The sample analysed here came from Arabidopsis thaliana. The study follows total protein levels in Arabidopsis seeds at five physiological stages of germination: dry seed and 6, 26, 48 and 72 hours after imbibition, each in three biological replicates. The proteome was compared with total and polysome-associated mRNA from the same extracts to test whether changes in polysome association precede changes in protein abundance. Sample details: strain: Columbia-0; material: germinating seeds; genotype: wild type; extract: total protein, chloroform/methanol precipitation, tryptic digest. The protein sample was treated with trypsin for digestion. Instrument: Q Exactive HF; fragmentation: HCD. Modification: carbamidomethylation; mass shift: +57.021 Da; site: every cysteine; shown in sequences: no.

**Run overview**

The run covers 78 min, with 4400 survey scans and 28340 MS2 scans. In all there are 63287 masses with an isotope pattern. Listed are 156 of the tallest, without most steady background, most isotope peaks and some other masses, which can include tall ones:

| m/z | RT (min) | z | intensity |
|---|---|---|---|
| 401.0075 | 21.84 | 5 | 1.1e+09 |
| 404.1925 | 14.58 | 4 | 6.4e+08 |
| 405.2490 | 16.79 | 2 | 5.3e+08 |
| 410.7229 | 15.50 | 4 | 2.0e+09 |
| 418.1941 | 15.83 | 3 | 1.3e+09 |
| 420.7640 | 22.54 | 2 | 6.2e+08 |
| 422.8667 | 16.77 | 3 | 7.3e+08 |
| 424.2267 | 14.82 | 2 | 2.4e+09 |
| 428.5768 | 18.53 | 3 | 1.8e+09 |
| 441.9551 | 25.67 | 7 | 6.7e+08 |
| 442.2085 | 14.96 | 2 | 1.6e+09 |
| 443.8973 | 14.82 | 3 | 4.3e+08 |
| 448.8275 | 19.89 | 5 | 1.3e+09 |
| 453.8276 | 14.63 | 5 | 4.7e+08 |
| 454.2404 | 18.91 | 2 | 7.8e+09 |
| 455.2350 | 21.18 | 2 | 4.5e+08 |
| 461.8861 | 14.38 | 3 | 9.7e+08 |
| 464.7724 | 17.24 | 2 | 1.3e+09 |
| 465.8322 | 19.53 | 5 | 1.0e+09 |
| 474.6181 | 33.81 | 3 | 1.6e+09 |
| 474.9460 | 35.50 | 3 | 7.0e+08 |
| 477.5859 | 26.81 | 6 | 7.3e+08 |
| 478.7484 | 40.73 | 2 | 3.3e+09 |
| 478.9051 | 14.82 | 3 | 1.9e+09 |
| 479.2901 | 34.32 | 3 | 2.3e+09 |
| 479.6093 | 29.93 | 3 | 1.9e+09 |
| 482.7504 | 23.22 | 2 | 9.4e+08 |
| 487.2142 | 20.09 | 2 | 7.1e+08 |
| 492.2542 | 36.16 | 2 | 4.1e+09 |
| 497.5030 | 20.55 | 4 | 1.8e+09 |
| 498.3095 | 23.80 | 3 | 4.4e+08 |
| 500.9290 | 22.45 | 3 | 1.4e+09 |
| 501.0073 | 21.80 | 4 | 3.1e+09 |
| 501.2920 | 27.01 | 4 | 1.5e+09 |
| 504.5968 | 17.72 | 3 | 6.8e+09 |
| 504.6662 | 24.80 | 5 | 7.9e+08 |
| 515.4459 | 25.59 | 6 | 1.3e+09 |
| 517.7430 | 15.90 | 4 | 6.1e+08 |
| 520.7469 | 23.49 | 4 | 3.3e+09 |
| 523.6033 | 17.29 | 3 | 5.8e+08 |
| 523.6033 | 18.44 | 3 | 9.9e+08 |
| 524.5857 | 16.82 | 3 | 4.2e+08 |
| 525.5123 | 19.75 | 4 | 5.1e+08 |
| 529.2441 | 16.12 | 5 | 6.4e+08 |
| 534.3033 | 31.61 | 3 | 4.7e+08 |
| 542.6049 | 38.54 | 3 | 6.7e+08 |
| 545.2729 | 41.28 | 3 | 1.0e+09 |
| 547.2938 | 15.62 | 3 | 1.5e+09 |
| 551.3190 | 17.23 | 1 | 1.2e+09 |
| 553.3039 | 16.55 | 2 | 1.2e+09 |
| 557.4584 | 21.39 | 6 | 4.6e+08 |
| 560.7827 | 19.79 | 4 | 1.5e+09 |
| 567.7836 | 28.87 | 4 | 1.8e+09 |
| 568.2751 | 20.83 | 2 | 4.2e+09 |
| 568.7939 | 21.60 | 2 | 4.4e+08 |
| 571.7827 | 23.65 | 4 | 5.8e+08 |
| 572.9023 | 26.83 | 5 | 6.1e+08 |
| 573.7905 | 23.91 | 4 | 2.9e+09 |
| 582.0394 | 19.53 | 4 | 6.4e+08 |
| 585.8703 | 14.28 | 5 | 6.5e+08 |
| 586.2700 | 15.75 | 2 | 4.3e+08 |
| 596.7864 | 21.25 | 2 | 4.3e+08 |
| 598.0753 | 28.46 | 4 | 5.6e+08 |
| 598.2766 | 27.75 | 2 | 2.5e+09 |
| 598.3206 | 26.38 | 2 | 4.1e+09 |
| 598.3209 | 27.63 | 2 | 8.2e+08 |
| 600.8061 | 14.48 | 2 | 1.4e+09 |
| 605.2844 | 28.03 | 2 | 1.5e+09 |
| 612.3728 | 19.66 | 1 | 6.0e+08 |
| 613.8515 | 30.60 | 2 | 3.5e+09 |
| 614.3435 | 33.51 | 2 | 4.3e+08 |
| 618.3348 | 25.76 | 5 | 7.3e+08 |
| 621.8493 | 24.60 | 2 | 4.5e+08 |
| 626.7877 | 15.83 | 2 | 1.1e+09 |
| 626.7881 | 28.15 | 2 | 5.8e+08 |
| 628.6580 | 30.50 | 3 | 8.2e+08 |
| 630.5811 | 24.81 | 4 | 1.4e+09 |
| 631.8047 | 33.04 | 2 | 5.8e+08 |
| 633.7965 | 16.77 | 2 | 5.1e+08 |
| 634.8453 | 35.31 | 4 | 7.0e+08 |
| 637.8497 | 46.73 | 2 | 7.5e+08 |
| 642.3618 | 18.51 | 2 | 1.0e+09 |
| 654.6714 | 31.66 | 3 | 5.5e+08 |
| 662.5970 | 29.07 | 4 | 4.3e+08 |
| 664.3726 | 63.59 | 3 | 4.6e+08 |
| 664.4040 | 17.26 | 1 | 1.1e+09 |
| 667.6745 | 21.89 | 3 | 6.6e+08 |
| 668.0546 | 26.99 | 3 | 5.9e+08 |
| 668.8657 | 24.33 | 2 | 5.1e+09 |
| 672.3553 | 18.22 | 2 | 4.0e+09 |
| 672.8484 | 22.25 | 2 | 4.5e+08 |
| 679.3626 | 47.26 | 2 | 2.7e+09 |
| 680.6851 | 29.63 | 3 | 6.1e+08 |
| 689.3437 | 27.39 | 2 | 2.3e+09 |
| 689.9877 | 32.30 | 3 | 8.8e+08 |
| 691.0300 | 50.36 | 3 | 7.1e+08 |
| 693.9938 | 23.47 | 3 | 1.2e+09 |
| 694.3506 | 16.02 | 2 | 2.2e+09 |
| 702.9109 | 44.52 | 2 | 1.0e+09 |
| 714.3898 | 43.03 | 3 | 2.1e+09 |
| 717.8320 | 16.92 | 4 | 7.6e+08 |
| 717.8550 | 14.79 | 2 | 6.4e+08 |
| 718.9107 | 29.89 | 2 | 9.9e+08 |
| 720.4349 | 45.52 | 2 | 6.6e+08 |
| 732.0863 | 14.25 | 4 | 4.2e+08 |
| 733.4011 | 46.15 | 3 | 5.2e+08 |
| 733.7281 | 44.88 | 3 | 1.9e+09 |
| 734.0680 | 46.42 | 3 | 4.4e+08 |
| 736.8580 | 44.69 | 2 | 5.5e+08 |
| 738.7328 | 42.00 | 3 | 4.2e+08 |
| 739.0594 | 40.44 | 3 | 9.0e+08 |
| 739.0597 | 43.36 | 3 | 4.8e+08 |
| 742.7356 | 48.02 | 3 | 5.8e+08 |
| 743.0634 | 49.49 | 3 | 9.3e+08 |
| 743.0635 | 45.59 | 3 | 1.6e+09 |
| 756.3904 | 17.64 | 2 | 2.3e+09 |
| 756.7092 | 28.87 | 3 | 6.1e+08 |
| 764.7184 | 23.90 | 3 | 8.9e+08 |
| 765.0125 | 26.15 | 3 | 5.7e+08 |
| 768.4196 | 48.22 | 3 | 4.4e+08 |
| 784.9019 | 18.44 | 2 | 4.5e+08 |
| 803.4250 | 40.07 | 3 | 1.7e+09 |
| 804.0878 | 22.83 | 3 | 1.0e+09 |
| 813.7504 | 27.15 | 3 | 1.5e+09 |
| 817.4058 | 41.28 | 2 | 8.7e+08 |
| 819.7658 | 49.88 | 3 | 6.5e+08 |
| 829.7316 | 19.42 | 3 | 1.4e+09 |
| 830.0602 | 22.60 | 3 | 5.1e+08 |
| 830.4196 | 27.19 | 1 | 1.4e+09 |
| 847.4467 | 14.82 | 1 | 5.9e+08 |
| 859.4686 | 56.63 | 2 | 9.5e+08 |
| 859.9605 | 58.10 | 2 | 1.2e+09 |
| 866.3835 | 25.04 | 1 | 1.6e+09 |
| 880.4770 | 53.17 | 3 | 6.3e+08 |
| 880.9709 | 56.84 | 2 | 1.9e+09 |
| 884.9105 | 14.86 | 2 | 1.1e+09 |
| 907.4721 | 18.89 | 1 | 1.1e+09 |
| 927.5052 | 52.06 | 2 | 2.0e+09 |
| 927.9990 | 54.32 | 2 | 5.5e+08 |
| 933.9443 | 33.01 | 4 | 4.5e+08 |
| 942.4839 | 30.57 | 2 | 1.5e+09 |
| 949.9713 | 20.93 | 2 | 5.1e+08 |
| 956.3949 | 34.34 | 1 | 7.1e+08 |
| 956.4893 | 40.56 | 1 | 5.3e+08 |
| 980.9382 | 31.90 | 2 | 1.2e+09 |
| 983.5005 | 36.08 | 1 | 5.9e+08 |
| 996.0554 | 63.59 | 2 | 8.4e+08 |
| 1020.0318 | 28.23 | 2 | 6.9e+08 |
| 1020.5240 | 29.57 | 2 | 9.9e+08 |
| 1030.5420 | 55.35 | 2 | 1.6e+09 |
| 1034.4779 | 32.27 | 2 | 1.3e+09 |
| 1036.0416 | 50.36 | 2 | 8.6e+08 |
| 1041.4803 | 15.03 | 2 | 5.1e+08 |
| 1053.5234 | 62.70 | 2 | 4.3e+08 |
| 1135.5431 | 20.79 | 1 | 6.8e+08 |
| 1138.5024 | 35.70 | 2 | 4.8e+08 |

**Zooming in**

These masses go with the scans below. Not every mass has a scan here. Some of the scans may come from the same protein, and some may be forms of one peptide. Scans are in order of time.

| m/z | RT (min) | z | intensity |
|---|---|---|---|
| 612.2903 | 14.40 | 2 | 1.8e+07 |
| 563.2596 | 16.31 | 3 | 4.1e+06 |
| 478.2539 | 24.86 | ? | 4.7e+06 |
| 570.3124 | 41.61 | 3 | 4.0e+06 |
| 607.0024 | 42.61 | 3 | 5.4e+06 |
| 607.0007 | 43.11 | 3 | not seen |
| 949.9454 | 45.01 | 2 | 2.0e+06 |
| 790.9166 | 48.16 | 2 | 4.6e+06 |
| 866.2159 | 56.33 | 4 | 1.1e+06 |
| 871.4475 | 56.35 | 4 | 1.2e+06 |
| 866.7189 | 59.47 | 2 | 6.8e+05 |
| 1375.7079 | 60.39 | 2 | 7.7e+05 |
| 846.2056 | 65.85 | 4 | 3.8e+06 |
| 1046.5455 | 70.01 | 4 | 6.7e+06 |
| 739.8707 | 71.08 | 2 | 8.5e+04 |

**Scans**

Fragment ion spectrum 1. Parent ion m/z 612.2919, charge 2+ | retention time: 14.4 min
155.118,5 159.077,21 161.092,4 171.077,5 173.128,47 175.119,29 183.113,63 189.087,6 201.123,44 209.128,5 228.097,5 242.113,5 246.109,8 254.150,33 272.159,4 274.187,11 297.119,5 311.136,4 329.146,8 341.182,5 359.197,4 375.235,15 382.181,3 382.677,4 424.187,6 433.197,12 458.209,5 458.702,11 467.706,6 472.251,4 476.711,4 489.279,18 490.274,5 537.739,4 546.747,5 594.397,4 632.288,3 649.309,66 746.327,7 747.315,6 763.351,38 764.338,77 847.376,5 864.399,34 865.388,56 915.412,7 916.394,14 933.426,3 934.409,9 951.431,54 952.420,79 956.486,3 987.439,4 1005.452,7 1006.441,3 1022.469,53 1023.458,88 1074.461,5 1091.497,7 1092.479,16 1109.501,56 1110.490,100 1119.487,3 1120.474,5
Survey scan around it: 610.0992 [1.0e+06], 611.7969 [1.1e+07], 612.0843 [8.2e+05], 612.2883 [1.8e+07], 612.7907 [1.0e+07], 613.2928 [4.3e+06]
Peptide call: ISAMAFENGQR
ID confidence: very low
Alternative assignments: none close
Annotated peaks: 159.077 [int. SA]; 173.128 [a(2)]; 175.119 [y(1)]; 183.113 [b(2)-18]; 201.123 [b(2)]; 254.150 [b(3)-18]; 272.159 [b(3)]; 467.706 [y(8)-18^2]; 476.711 [y(8)^2]; 546.747 [y(10)-18^2]; 847.376 [b(8)-17]; 864.399 [b(8)]; 934.409 [y(8)-18]; 952.420 [y(8)]; 1005.452 [y(9)-18]; 1006.441 [y(9)-17]; 1023.458 [y(9)]; 1092.479 [y(10)-18]; 1110.490 [y(10)]
Apparently also in the isolation window: ISASTNCNTVR, charge 2, m/z 611.80; its peaks: 274.187 [y(2)]; 375.235 [y(3)]; 649.309 [y(5)]; 763.351 [y(6)]; 951.431 [y(8)]; 1022.469 [y(9)]; 1109.501 [y(10)]

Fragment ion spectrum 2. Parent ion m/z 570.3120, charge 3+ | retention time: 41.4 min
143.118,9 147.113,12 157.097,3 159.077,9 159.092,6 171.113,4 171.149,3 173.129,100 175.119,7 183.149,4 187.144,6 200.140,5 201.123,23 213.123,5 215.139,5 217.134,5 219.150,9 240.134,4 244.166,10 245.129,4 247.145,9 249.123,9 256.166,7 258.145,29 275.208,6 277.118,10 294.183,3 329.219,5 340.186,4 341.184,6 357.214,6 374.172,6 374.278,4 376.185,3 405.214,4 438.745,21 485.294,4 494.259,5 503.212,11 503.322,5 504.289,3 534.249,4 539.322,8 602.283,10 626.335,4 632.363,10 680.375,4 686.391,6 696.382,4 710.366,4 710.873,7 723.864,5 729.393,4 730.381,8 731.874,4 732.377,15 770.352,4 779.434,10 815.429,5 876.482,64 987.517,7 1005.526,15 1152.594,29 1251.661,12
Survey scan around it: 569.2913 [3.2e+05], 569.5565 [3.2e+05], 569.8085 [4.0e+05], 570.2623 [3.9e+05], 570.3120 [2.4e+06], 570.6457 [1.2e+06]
Peptide call: SLTGVVFEPFEEVKK
ID confidence: very high
Alternative assignments: none close
Annotated peaks: 147.113 [y(1)]; 157.097 [int. GV]; 159.077 [int. TG]; 173.129 [a(2)]; 187.144 [int. LT-28]; 201.123 [b(2)]; 215.139 [int. LT]; 217.134 [int. PF-28]; 219.150 [int. VF-28]; 240.134 [int. TGV-18]; 245.129 [int. PF]; 247.145 [int. VF]; 249.123 [int. FE-28]; 256.166 [int. GVV]; 258.145 [int. TGV]; 275.208 [y(2)]; 277.118 [int. FE]; 341.184 [b(4)-18]; 357.214 [int. EVK]; 374.172 [int. FEP]; 374.278 [y(3)]; 376.185 [int. VFE]; 438.745 [y(7)^2]; 494.259 [y(8)-18^2]; 503.212 [int. EPFE]; 503.322 [y(4)]; 539.322 [b(6)-18]; 602.283 [int. PFEEV]; 626.335 [y(10)^2]; 632.363 [y(5)]; 686.391 [b(7)-18]; 730.381 [int. PFEEVK]; 779.434 [y(6)]; 815.429 [b(8)-18]; 876.482 [y(7)]; 987.517 [y(8)-18]; 1005.526 [y(8)]; 1152.594 [y(9)]; 1251.661 [y(10)]

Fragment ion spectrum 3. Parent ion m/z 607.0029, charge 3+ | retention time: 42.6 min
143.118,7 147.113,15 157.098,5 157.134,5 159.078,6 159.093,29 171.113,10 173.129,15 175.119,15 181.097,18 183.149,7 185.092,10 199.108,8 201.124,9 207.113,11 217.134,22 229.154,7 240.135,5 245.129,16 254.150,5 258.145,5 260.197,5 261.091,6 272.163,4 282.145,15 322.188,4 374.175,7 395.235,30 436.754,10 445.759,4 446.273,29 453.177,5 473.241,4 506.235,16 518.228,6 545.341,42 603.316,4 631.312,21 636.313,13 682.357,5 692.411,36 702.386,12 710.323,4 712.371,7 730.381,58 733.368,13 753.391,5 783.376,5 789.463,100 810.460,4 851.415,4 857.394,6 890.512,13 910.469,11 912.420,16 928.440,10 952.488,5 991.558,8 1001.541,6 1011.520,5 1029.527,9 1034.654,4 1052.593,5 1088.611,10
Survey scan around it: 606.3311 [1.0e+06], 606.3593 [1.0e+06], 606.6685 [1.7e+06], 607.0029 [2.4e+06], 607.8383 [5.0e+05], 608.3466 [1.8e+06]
Peptide call: KEMELVPTTPFVSLAR with an M+1 precursor
ID confidence: very high
Alternative assignments: none close
Annotated peaks: 171.113 [int. PT-28]; 173.129 [int. SL-28]; 175.119 [y(1)]; 181.097 [int. PT-18]; 199.108 [int. PT]; 201.124 [int. SL]; 217.134 [int. PF-28]; 240.135 [b(2)-18]; 245.129 [int. PF]; 254.150 [int. SLA-18]; 258.145 [b(2)]; 261.091 [int. EM]; 272.163 [int. SLA]; 374.175 [int. MEL]; 395.235 [y(7)^2]; 436.754 [y(8)-18^2]; 445.759 [y(8)^2]; 446.273 [y(4)]; 473.241 [int. MELV]; 518.228 [b(4)]; 545.341 [y(5)]; 603.316 [a(5)]; 631.312 [b(5)]; 692.411 [y(6)]; 702.386 [a(6)]; 712.371 [b(6)-18]; 730.381 [b(6)]; 789.463 [y(7)]; 890.512 [y(8)]; 910.469 [b(8)-18]; 991.558 [y(9)]; 1001.541 [a(9)]; 1011.520 [b(9)-18]; 1029.527 [b(9)]; 1088.611 [y(10)]

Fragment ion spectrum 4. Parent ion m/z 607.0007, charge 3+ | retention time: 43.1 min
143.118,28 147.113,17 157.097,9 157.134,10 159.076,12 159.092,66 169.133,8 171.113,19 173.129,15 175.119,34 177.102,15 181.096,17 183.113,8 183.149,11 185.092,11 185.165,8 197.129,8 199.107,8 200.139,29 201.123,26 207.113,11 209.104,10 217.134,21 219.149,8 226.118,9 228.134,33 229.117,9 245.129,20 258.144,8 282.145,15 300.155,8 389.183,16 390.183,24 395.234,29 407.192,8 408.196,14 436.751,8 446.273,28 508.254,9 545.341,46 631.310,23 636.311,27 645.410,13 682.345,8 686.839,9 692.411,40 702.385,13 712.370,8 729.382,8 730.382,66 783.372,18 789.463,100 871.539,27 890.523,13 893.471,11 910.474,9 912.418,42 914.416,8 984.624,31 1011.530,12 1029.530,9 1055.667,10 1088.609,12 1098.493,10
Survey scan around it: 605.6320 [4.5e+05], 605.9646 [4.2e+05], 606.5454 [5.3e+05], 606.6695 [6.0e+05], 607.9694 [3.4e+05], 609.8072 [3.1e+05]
Peptide call: KEMELVPTTPFVSLAR with an M+1 precursor
ID confidence: very high
Alternative assignments: none close
Annotated peaks: 175.119 [y(1)]; 258.144 [b(2)]; 282.145 [int. PTT-18]; 300.155 [int. PTT]; 389.183 [b(3)]; 395.234 [y(7)^2]; 436.751 [y(8)-18^2]; 446.273 [y(4)]; 545.341 [y(5)]; 631.310 [b(5)]; 692.411 [y(6)]; 702.385 [a(6)]; 712.370 [b(6)-18]; 730.382 [b(6)]; 789.463 [y(7)]; 910.474 [b(8)-18]; 1029.530 [b(9)]; 1088.609 [y(10)]

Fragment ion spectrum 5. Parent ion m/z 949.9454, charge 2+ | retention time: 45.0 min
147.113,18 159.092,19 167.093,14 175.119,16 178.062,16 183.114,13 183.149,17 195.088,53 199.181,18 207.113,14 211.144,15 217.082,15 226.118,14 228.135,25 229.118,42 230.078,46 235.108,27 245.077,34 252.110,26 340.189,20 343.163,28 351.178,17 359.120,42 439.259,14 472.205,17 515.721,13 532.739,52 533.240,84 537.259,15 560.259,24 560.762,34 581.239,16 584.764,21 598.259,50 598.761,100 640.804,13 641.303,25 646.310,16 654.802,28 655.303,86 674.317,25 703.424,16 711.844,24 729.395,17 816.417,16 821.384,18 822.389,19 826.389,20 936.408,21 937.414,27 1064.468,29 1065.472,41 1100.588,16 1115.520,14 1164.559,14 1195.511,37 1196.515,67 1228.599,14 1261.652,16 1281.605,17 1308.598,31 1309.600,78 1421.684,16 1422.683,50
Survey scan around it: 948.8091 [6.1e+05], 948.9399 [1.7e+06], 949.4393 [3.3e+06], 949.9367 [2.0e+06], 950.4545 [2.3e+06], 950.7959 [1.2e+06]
Peptide call: GHGVWHFDQMLLNDEV with an M+2 precursor
ID confidence: very high
Alternative assignments: none close
Annotated peaks: 159.092 [W immonium]; 167.093 [a(2)]; 195.088 [b(2)]; 229.118 [y(2)-18]; 252.110 [b(3)]; 343.163 [int. LND]; 351.178 [b(4)]; 359.120 [int. NDE]; 472.205 [int. LNDE]; 532.739 [b(9)^2]; 533.240 [b(9)^2 13C]; 537.259 [b(5)]; 598.259 [b(10)^2]; 598.761 [b(10)^2 13C]; 654.802 [b(11)^2]; 655.303 [b(11)^2 13C]; 674.317 [b(6)]; 821.384 [b(7)]; 822.389 [b(7) 13C]; 936.408 [b(8)]; 937.414 [b(8) 13C]; 1064.468 [b(9)]; 1065.472 [b(9) 13C]; 1195.511 [b(10)]; 1196.515 [b(10) 13C]; 1308.598 [b(11)]; 1309.600 [b(11) 13C]; 1421.684 [b(12)]; 1422.683 [b(12) 13C]

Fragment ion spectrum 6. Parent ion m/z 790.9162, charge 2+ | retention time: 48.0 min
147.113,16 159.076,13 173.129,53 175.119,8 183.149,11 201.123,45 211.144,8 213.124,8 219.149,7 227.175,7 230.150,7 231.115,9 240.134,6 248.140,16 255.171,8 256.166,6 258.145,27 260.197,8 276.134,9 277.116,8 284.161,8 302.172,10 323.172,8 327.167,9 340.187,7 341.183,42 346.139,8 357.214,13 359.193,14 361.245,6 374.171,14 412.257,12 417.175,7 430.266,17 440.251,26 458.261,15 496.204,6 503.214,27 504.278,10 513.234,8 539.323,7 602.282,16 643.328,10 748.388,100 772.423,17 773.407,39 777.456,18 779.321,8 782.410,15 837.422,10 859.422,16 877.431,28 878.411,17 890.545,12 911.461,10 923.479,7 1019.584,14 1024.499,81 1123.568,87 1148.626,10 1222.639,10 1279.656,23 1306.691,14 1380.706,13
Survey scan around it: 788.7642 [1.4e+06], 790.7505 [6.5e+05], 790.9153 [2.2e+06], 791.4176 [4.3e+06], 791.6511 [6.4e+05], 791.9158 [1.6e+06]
Against scan 2, this peptide measures about 128.10 Da lighter. Recurring here: scan 2's b(2) and y(1). Moved by the same mass: scan 2's y(7) to 748.388 (y(6) here), y(8) to 877.431 (y(7) here), y(9) to 1024.499 (y(8) here), y(10) to 1123.568 (y(9) here).
Peptide call: SLTGVVFEPFEEVK
ID confidence: very high
Alternative assignments: none close
Annotated peaks: 147.113 [y(1)]; 159.076 [int. TG]; 173.129 [a(2)]; 201.123 [b(2)]; 240.134 [int. TGV-18]; 256.166 [int. GVV]; 258.145 [int. TGV]; 277.116 [int. FE]; 284.161 [b(3)-18]; 302.172 [b(3)]; 341.183 [b(4)-18]; 357.214 [y(3)-18]; 359.193 [b(4)]; 374.171 [int. FEP]; 430.266 [a(5)]; 440.251 [b(5)-18]; 458.261 [b(5)]; 503.214 [int. EPFE]; 539.323 [b(6)-18]; 602.282 [int. PFEEV]; 748.388 [y(6)]; 859.422 [y(7)-18]; 877.431 [y(7)]; 1024.499 [y(8)]; 1123.568 [y(9)]; 1222.639 [y(10)]; 1279.656 [y(11)]; 1380.706 [y(12)]

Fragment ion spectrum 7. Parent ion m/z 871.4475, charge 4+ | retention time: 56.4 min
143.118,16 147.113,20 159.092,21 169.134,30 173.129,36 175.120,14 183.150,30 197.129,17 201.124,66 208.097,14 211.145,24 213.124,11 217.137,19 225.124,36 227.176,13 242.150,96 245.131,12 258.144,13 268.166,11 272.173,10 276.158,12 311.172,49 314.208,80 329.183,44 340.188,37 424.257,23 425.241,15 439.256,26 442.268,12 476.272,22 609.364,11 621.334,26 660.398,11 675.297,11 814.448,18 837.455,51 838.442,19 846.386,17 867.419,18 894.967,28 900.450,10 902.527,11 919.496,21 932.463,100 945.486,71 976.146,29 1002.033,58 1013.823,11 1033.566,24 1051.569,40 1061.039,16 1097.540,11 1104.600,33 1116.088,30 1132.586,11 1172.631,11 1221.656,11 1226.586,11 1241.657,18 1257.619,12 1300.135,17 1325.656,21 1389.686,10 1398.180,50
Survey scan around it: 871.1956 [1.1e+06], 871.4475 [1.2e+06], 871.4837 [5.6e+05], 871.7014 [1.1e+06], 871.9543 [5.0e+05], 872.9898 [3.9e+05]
Peptide call: LQSILMPVSEFDHEEKGDALHAMELALSLEK with an M+2 precursor
ID confidence: very high
Alternative assignments: none close
Annotated peaks: 147.113 [y(1)]; 169.134 [int. PV-28]; 173.129 [int. SI-28]; 197.129 [int. PV]; 201.124 [int. SI]; 217.137 [int. LM-28]; 225.124 [b(2)-17]; 227.176 [int. IL]; 242.150 [b(2)]; 245.131 [int. LM]; 258.144 [y(2)-18]; 276.158 [y(2)]; 311.172 [b(3)-18]; 314.208 [int. SIL]; 329.183 [b(3)]; 424.257 [b(4)-18]; 425.241 [b(4)-17]; 442.268 [b(4)]; 476.272 [y(4)]; 621.334 [y(11)^2]; 660.398 [y(6)]; 675.297 [int. PVSEFD]; 902.527 [y(8)]; 932.463 [y(25)^3]; 976.146 [y(26)^3]; 1013.823 [y(27)^3]; 1033.566 [y(9)]; 1061.039 [y(19)^2]; 1104.600 [y(10)]; 1241.657 [y(11)]; 1300.135 [y(23)^2]; 1389.686 [y(25)-17^2]; 1398.180 [y(25)^2]

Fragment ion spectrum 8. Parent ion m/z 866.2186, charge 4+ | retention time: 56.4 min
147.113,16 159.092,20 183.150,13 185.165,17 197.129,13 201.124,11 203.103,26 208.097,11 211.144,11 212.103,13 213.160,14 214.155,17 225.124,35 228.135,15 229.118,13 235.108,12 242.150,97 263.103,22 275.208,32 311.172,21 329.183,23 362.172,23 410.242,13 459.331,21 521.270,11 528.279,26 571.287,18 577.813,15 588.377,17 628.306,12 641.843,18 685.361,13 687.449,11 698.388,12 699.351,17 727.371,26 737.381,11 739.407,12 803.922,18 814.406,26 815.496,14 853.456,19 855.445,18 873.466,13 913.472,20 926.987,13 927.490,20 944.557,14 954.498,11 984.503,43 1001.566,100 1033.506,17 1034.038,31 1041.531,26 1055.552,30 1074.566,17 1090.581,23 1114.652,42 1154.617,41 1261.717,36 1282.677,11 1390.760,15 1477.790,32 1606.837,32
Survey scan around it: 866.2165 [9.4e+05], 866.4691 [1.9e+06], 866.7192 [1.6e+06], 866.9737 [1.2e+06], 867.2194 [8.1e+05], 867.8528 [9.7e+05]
Peptide call: LQSVGVKNNDVQLVDFVESEFLGEQVEAIKK
ID confidence: high
Alternative assignments: none close
Annotated peaks: 147.113 [y(1)]; 185.165 [int. LV-28]; 201.124 [int. VE-28]; 213.160 [int. LV]; 214.155 [a(2)]; 225.124 [b(2)-17]; 228.135 [int. VQ]; 229.118 [int. VE]; 235.108 [int. DF-28]; 242.150 [b(2)]; 263.103 [int. DF]; 275.208 [y(2)]; 311.172 [b(3)-18]; 329.183 [b(3)]; 362.172 [int. VDF]; 410.242 [b(4)-18]; 459.331 [y(4)]; 528.279 [b(10)^2]; 577.813 [b(11)^2]; 588.377 [y(5)]; 641.843 [b(12)^2]; 698.388 [b(13)^2]; 739.407 [y(13)^2]; 803.922 [y(14)^2]; 815.496 [y(7)]; 853.456 [y(15)^2]; 926.987 [y(16)^2]; 927.490 [y(16)^2 13C]; 984.503 [y(17)^2]; 1001.566 [y(9)]; 1034.038 [y(18)^2]; 1055.552 [b(10)]; 1090.581 [y(19)^2]; 1114.652 [y(10)]; 1154.617 [b(11)]; 1261.717 [y(11)]; 1282.677 [b(12)]; 1390.760 [y(12)]; 1477.790 [y(13)]; 1606.837 [y(14)]

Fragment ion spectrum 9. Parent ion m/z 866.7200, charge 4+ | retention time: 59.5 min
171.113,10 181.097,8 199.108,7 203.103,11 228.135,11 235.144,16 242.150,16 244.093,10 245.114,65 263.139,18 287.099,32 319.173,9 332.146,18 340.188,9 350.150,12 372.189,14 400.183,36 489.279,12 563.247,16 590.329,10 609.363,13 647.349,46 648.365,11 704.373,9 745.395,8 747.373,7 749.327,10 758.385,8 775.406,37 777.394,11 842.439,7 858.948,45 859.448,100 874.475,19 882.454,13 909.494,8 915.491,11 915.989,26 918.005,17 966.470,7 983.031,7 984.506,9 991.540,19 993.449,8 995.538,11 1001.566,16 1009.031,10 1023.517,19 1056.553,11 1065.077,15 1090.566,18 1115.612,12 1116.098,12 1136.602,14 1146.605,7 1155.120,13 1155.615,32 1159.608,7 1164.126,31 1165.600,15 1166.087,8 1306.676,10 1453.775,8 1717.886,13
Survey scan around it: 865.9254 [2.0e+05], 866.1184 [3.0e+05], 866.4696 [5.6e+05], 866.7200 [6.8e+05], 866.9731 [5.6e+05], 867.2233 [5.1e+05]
Peptide call: none found

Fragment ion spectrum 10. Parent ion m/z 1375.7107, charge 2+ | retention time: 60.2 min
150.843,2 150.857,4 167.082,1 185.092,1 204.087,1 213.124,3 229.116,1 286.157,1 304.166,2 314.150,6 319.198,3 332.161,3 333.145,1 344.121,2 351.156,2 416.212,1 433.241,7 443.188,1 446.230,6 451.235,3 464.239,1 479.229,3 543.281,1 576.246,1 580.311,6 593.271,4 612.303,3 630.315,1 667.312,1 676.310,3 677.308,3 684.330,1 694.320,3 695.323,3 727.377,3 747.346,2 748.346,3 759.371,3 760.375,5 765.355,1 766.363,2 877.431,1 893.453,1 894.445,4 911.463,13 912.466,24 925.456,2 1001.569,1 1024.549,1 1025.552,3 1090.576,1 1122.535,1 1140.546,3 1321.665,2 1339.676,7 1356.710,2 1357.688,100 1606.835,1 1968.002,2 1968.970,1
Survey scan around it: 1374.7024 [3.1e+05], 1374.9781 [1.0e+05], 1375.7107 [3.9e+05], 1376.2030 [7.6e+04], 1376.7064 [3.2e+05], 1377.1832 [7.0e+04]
Relative to scan 8, the neutral mass is about 711.44 Da lighter. Recurring here: that scan's y(9), y(14) and y(19)^2. Shifted by that mass: scan 8's b(10) to 344.121 (b(3) here), b(11) to 443.188 (b(4) here).
Peptide call: NNDVQLVDFVESEFLGEQVEAIKK
ID confidence: high
Alternative assignments: none close
Annotated peaks: 344.121 [b(3)]; 443.188 [b(4)]; 667.312 [b(6)-17]; 684.330 [b(6)]; 766.363 [b(7)-17]; 1001.569 [y(9)]; 1090.576 [y(19)^2]; 1606.835 [y(14)]; 1968.002 [y(17)]

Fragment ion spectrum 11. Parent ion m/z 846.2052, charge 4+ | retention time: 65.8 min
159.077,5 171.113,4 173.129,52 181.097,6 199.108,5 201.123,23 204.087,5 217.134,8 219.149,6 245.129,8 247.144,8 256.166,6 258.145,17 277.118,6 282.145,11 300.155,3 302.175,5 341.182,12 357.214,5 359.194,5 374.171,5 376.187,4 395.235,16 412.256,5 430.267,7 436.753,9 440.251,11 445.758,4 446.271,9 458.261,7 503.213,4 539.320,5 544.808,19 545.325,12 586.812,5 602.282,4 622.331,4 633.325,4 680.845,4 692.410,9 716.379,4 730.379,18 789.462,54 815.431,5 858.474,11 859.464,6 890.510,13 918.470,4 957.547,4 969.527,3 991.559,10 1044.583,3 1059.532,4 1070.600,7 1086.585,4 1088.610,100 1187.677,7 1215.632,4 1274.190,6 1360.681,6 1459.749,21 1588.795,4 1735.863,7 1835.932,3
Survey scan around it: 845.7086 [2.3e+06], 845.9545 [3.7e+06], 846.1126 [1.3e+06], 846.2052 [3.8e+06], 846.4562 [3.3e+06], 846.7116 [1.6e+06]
Peptide call: SLTGVVFEPFEEVKKEMELVPTTPFVSLAR with an M+2 precursor
ID confidence: high
Alternative assignments: none close
Annotated peaks: 159.077 [int. TG]; 171.113 [int. PT-28]; 173.129 [a(2)]; 181.097 [int. PT-18]; 199.108 [int. PT]; 201.123 [b(2)]; 217.134 [int. PF-28]; 219.149 [int. VF-28]; 245.129 [int. PF]; 247.144 [int. VF]; 256.166 [int. GVV]; 258.145 [int. KE]; 277.118 [int. FE]; 282.145 [int. PTT-18]; 300.155 [int. PTT]; 341.182 [b(4)-18]; 357.214 [int. EVK]; 359.194 [b(4)]; 374.171 [int. FEP]; 376.187 [int. VFE]; 395.235 [y(7)^2]; 430.267 [a(5)]; 436.753 [y(8)-18^2]; 440.251 [b(5)-18]; 445.758 [y(8)^2]; 446.271 [y(4)]; 458.261 [b(5)]; 503.213 [int. EPFE]; 539.320 [b(6)-18]; 544.808 [y(10)^2]; 602.282 [int. PFEEV]; 692.410 [y(6)]; 730.379 [int. PFEEVK]; 789.462 [y(7)]; 815.431 [b(8)-18]; 890.510 [y(8)]; 991.559 [y(9)]; 1070.600 [y(10)-18]; 1088.610 [y(10)]; 1187.677 [y(11)]; 1274.190 [y(22)^2]

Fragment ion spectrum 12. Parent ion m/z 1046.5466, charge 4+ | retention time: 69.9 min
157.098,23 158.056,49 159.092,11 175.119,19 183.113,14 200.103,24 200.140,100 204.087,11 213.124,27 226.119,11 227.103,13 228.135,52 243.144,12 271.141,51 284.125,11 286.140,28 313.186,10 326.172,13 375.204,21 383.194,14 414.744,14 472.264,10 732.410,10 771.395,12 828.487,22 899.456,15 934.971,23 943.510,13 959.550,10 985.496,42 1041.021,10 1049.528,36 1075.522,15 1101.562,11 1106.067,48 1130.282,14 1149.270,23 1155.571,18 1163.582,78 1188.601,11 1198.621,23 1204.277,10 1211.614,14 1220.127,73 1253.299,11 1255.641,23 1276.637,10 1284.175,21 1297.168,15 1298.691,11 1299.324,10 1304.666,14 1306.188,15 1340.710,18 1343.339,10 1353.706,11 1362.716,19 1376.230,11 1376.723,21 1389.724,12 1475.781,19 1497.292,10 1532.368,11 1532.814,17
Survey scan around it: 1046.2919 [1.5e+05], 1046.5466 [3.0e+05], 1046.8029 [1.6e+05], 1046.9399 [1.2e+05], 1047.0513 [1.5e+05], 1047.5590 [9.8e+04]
Peptide call: none found

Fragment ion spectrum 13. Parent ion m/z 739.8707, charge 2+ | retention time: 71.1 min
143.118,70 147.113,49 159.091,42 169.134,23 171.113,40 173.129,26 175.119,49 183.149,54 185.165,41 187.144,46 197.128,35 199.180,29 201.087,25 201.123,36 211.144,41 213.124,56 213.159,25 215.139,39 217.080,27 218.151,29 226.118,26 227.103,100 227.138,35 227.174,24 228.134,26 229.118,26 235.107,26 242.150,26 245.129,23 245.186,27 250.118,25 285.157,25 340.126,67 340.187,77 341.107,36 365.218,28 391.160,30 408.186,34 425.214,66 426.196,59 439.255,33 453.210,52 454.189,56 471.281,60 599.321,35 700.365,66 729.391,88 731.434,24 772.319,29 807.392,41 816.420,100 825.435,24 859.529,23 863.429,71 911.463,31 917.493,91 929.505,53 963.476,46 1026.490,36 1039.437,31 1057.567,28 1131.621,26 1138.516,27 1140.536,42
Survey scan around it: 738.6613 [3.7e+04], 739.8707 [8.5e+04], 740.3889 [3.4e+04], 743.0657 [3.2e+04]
Peptide call: unidentified

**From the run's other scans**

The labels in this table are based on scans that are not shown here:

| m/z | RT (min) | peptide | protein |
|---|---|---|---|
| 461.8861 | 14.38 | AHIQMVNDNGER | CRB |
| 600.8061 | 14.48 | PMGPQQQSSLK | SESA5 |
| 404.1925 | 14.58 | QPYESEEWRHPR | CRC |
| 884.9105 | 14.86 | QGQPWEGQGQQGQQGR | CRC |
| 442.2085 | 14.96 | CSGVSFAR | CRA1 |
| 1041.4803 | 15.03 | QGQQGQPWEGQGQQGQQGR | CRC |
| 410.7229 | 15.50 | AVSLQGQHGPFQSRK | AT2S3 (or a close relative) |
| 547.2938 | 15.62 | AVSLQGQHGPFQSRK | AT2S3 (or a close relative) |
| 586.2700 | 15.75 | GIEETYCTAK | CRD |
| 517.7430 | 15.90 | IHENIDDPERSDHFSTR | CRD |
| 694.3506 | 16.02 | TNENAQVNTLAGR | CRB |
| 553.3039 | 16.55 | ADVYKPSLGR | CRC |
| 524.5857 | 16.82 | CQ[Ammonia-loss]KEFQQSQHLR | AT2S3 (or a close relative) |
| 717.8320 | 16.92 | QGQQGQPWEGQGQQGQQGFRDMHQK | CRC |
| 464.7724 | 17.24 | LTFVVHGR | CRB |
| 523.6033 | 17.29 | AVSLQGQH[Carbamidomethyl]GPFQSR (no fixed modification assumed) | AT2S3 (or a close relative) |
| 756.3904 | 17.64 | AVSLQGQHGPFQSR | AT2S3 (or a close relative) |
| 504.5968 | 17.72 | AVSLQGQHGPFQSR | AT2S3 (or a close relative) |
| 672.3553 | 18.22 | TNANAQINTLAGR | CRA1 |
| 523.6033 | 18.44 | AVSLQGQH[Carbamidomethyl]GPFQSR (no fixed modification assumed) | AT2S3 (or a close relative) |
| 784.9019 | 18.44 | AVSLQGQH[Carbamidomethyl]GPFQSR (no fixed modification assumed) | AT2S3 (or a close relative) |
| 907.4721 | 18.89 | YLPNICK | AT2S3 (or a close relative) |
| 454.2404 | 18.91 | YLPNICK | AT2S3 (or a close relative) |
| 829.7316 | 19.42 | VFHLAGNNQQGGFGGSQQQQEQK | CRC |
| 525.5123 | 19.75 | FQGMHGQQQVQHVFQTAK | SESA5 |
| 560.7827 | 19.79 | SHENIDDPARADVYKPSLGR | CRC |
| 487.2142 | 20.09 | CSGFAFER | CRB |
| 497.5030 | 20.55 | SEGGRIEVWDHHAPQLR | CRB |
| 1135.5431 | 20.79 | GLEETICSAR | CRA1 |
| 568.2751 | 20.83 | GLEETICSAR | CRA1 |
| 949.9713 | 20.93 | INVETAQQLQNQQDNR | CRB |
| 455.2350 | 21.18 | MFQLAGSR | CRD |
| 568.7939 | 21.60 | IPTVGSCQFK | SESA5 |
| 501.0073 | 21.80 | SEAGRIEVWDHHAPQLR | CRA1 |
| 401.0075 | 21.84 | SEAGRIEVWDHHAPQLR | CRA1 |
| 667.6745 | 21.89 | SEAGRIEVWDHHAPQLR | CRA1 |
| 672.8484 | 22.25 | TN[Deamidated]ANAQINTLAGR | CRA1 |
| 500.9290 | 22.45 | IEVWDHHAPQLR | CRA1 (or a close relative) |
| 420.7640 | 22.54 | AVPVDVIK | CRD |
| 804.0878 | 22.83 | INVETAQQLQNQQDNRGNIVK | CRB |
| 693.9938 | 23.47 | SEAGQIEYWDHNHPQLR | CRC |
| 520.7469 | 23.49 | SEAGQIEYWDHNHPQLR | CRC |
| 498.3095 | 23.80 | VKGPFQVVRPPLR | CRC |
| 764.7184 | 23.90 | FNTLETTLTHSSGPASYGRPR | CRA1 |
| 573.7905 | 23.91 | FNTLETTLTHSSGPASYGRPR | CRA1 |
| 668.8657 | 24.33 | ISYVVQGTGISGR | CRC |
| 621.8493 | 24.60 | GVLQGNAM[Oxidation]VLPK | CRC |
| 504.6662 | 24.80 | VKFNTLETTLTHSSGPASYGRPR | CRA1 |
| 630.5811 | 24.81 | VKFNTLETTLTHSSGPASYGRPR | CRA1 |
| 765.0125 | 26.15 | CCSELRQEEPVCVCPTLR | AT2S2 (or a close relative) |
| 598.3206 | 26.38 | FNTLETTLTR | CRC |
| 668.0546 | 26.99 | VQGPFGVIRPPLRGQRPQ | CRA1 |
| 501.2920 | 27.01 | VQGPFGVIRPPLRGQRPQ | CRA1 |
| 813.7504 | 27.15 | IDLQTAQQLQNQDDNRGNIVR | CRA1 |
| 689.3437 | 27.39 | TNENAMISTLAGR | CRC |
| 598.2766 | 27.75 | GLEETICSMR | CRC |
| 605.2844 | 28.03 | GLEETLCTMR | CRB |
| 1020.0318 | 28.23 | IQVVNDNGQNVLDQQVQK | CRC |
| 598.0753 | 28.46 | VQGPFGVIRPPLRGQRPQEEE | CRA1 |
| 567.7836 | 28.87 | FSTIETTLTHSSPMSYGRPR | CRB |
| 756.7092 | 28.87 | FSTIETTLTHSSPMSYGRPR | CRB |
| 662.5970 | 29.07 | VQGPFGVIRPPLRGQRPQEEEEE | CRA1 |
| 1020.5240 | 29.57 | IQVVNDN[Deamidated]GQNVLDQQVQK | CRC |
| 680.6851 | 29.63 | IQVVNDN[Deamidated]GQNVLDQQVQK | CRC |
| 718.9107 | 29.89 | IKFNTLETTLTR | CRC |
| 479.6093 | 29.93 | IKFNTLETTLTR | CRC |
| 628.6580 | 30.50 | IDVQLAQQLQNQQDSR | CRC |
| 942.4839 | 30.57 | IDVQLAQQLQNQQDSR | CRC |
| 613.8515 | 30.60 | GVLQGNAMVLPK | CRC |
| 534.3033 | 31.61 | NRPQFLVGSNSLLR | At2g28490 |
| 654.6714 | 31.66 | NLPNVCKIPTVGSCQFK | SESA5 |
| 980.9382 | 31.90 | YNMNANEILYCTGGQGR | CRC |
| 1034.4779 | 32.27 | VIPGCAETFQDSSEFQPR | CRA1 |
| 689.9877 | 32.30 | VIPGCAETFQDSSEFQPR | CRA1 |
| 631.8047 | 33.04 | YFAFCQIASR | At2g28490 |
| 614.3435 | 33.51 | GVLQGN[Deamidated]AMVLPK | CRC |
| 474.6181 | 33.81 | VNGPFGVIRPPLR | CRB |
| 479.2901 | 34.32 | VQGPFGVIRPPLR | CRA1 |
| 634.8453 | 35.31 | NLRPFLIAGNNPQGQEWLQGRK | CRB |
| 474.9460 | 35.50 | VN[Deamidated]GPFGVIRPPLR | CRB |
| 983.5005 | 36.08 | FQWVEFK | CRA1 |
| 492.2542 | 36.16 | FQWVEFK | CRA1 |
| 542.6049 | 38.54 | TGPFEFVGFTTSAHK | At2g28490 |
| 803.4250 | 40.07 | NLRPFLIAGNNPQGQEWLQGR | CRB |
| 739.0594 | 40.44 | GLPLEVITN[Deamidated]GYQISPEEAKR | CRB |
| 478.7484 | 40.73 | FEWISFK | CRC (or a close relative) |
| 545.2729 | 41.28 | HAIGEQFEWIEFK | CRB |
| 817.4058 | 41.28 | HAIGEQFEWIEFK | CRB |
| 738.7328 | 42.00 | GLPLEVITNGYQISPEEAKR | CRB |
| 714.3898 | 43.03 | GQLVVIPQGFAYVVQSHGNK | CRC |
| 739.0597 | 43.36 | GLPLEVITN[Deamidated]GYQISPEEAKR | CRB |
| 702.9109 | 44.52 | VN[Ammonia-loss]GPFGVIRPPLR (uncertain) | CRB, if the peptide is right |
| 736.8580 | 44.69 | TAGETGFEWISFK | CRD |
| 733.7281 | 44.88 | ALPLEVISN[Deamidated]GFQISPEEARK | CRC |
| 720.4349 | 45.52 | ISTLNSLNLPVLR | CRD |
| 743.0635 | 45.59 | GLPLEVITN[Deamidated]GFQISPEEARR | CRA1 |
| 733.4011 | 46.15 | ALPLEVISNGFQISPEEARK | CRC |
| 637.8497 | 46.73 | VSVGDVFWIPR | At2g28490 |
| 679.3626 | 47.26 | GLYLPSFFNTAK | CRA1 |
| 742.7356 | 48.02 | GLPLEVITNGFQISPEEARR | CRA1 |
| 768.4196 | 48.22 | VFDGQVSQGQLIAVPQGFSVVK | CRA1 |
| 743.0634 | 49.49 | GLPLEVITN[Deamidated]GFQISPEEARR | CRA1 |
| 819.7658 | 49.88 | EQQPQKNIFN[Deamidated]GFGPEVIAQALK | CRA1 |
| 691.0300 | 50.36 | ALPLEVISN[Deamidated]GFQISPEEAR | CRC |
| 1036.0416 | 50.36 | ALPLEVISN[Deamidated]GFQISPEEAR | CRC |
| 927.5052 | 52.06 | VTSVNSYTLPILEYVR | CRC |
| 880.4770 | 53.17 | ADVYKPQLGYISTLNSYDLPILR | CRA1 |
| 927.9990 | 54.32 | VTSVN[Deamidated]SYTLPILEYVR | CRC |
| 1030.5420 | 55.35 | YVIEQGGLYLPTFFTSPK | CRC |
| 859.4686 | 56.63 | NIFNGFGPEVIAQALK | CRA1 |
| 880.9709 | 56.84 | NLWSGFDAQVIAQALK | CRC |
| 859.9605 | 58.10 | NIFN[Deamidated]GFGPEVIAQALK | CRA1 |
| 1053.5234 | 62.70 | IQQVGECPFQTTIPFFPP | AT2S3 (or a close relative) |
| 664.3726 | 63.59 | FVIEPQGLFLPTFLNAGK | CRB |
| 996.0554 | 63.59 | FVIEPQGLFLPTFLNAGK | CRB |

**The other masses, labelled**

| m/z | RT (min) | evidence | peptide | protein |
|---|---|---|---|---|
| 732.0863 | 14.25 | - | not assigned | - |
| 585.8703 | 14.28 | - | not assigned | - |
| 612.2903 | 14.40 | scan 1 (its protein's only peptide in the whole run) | ISAMAFENGQR (only a guess) | SWIM-type domain-containing protein (A0A654EGB2), if the peptide is right (rests on one peptide) |
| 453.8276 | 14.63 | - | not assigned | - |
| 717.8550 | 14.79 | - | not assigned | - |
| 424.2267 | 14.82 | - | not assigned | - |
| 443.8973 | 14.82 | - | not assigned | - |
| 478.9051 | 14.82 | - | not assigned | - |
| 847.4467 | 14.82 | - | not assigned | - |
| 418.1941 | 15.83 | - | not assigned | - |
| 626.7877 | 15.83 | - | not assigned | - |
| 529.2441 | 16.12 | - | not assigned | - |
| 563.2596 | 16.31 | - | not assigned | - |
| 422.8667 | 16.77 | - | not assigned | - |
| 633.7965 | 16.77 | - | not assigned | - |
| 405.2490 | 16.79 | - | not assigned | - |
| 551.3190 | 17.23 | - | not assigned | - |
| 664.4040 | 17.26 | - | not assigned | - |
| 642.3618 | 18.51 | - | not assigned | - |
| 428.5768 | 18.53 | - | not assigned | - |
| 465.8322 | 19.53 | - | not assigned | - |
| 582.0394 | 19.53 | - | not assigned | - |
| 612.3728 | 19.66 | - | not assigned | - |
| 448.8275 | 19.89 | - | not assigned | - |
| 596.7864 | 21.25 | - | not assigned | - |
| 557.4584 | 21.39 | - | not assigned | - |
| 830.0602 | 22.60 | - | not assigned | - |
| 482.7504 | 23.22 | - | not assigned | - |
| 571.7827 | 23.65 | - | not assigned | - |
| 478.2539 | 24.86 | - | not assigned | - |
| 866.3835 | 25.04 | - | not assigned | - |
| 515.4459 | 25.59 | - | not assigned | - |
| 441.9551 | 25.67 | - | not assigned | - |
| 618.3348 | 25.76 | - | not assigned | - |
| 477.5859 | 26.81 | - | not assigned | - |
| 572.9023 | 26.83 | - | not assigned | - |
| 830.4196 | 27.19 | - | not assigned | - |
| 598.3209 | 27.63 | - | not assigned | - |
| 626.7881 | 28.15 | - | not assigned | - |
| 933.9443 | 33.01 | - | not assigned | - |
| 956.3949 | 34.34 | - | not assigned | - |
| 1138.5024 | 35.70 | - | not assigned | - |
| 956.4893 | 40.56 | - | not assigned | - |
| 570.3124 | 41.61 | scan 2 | SLTGVVFEPFEEVKK | FER2 |
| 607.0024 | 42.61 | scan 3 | KEMELVPTTPFVSLAR with an M+1 precursor | FER2 |
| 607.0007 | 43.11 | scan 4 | KEMELVPTTPFVSLAR with an M+1 precursor | FER2 |
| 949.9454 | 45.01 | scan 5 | GHGVWHFDQMLLNDEV with an M+2 precursor | FER2 |
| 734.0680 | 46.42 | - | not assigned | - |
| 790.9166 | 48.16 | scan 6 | SLTGVVFEPFEEVK | FER2 |
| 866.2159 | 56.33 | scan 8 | LQSVGVKNNDVQLVDFVESEFLGEQVEAIKK | FER2 |
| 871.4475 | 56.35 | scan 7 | LQSILMPVSEFDHEEKGDALHAMELALSLEK with an M+2 precursor | FER2 |
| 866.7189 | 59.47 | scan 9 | not assigned | - |
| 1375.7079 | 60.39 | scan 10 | NNDVQLVDFVESEFLGEQVEAIKK | FER2 |
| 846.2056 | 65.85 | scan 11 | SLTGVVFEPFEEVKKEMELVPTTPFVSLAR with an M+2 precursor | FER2 |
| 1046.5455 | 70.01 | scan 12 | not assigned | - |
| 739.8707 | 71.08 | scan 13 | not assigned | - |

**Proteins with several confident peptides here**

- Scans 2, 3, 4, 5, 6, 7, 8, 10 and 11: 8 peptides of Ferritin-2, chloroplastic (FER2, Q9SRL5). These scans cover residues 53-82, 155-185, 194-224 and 238-253 of its 253 residues.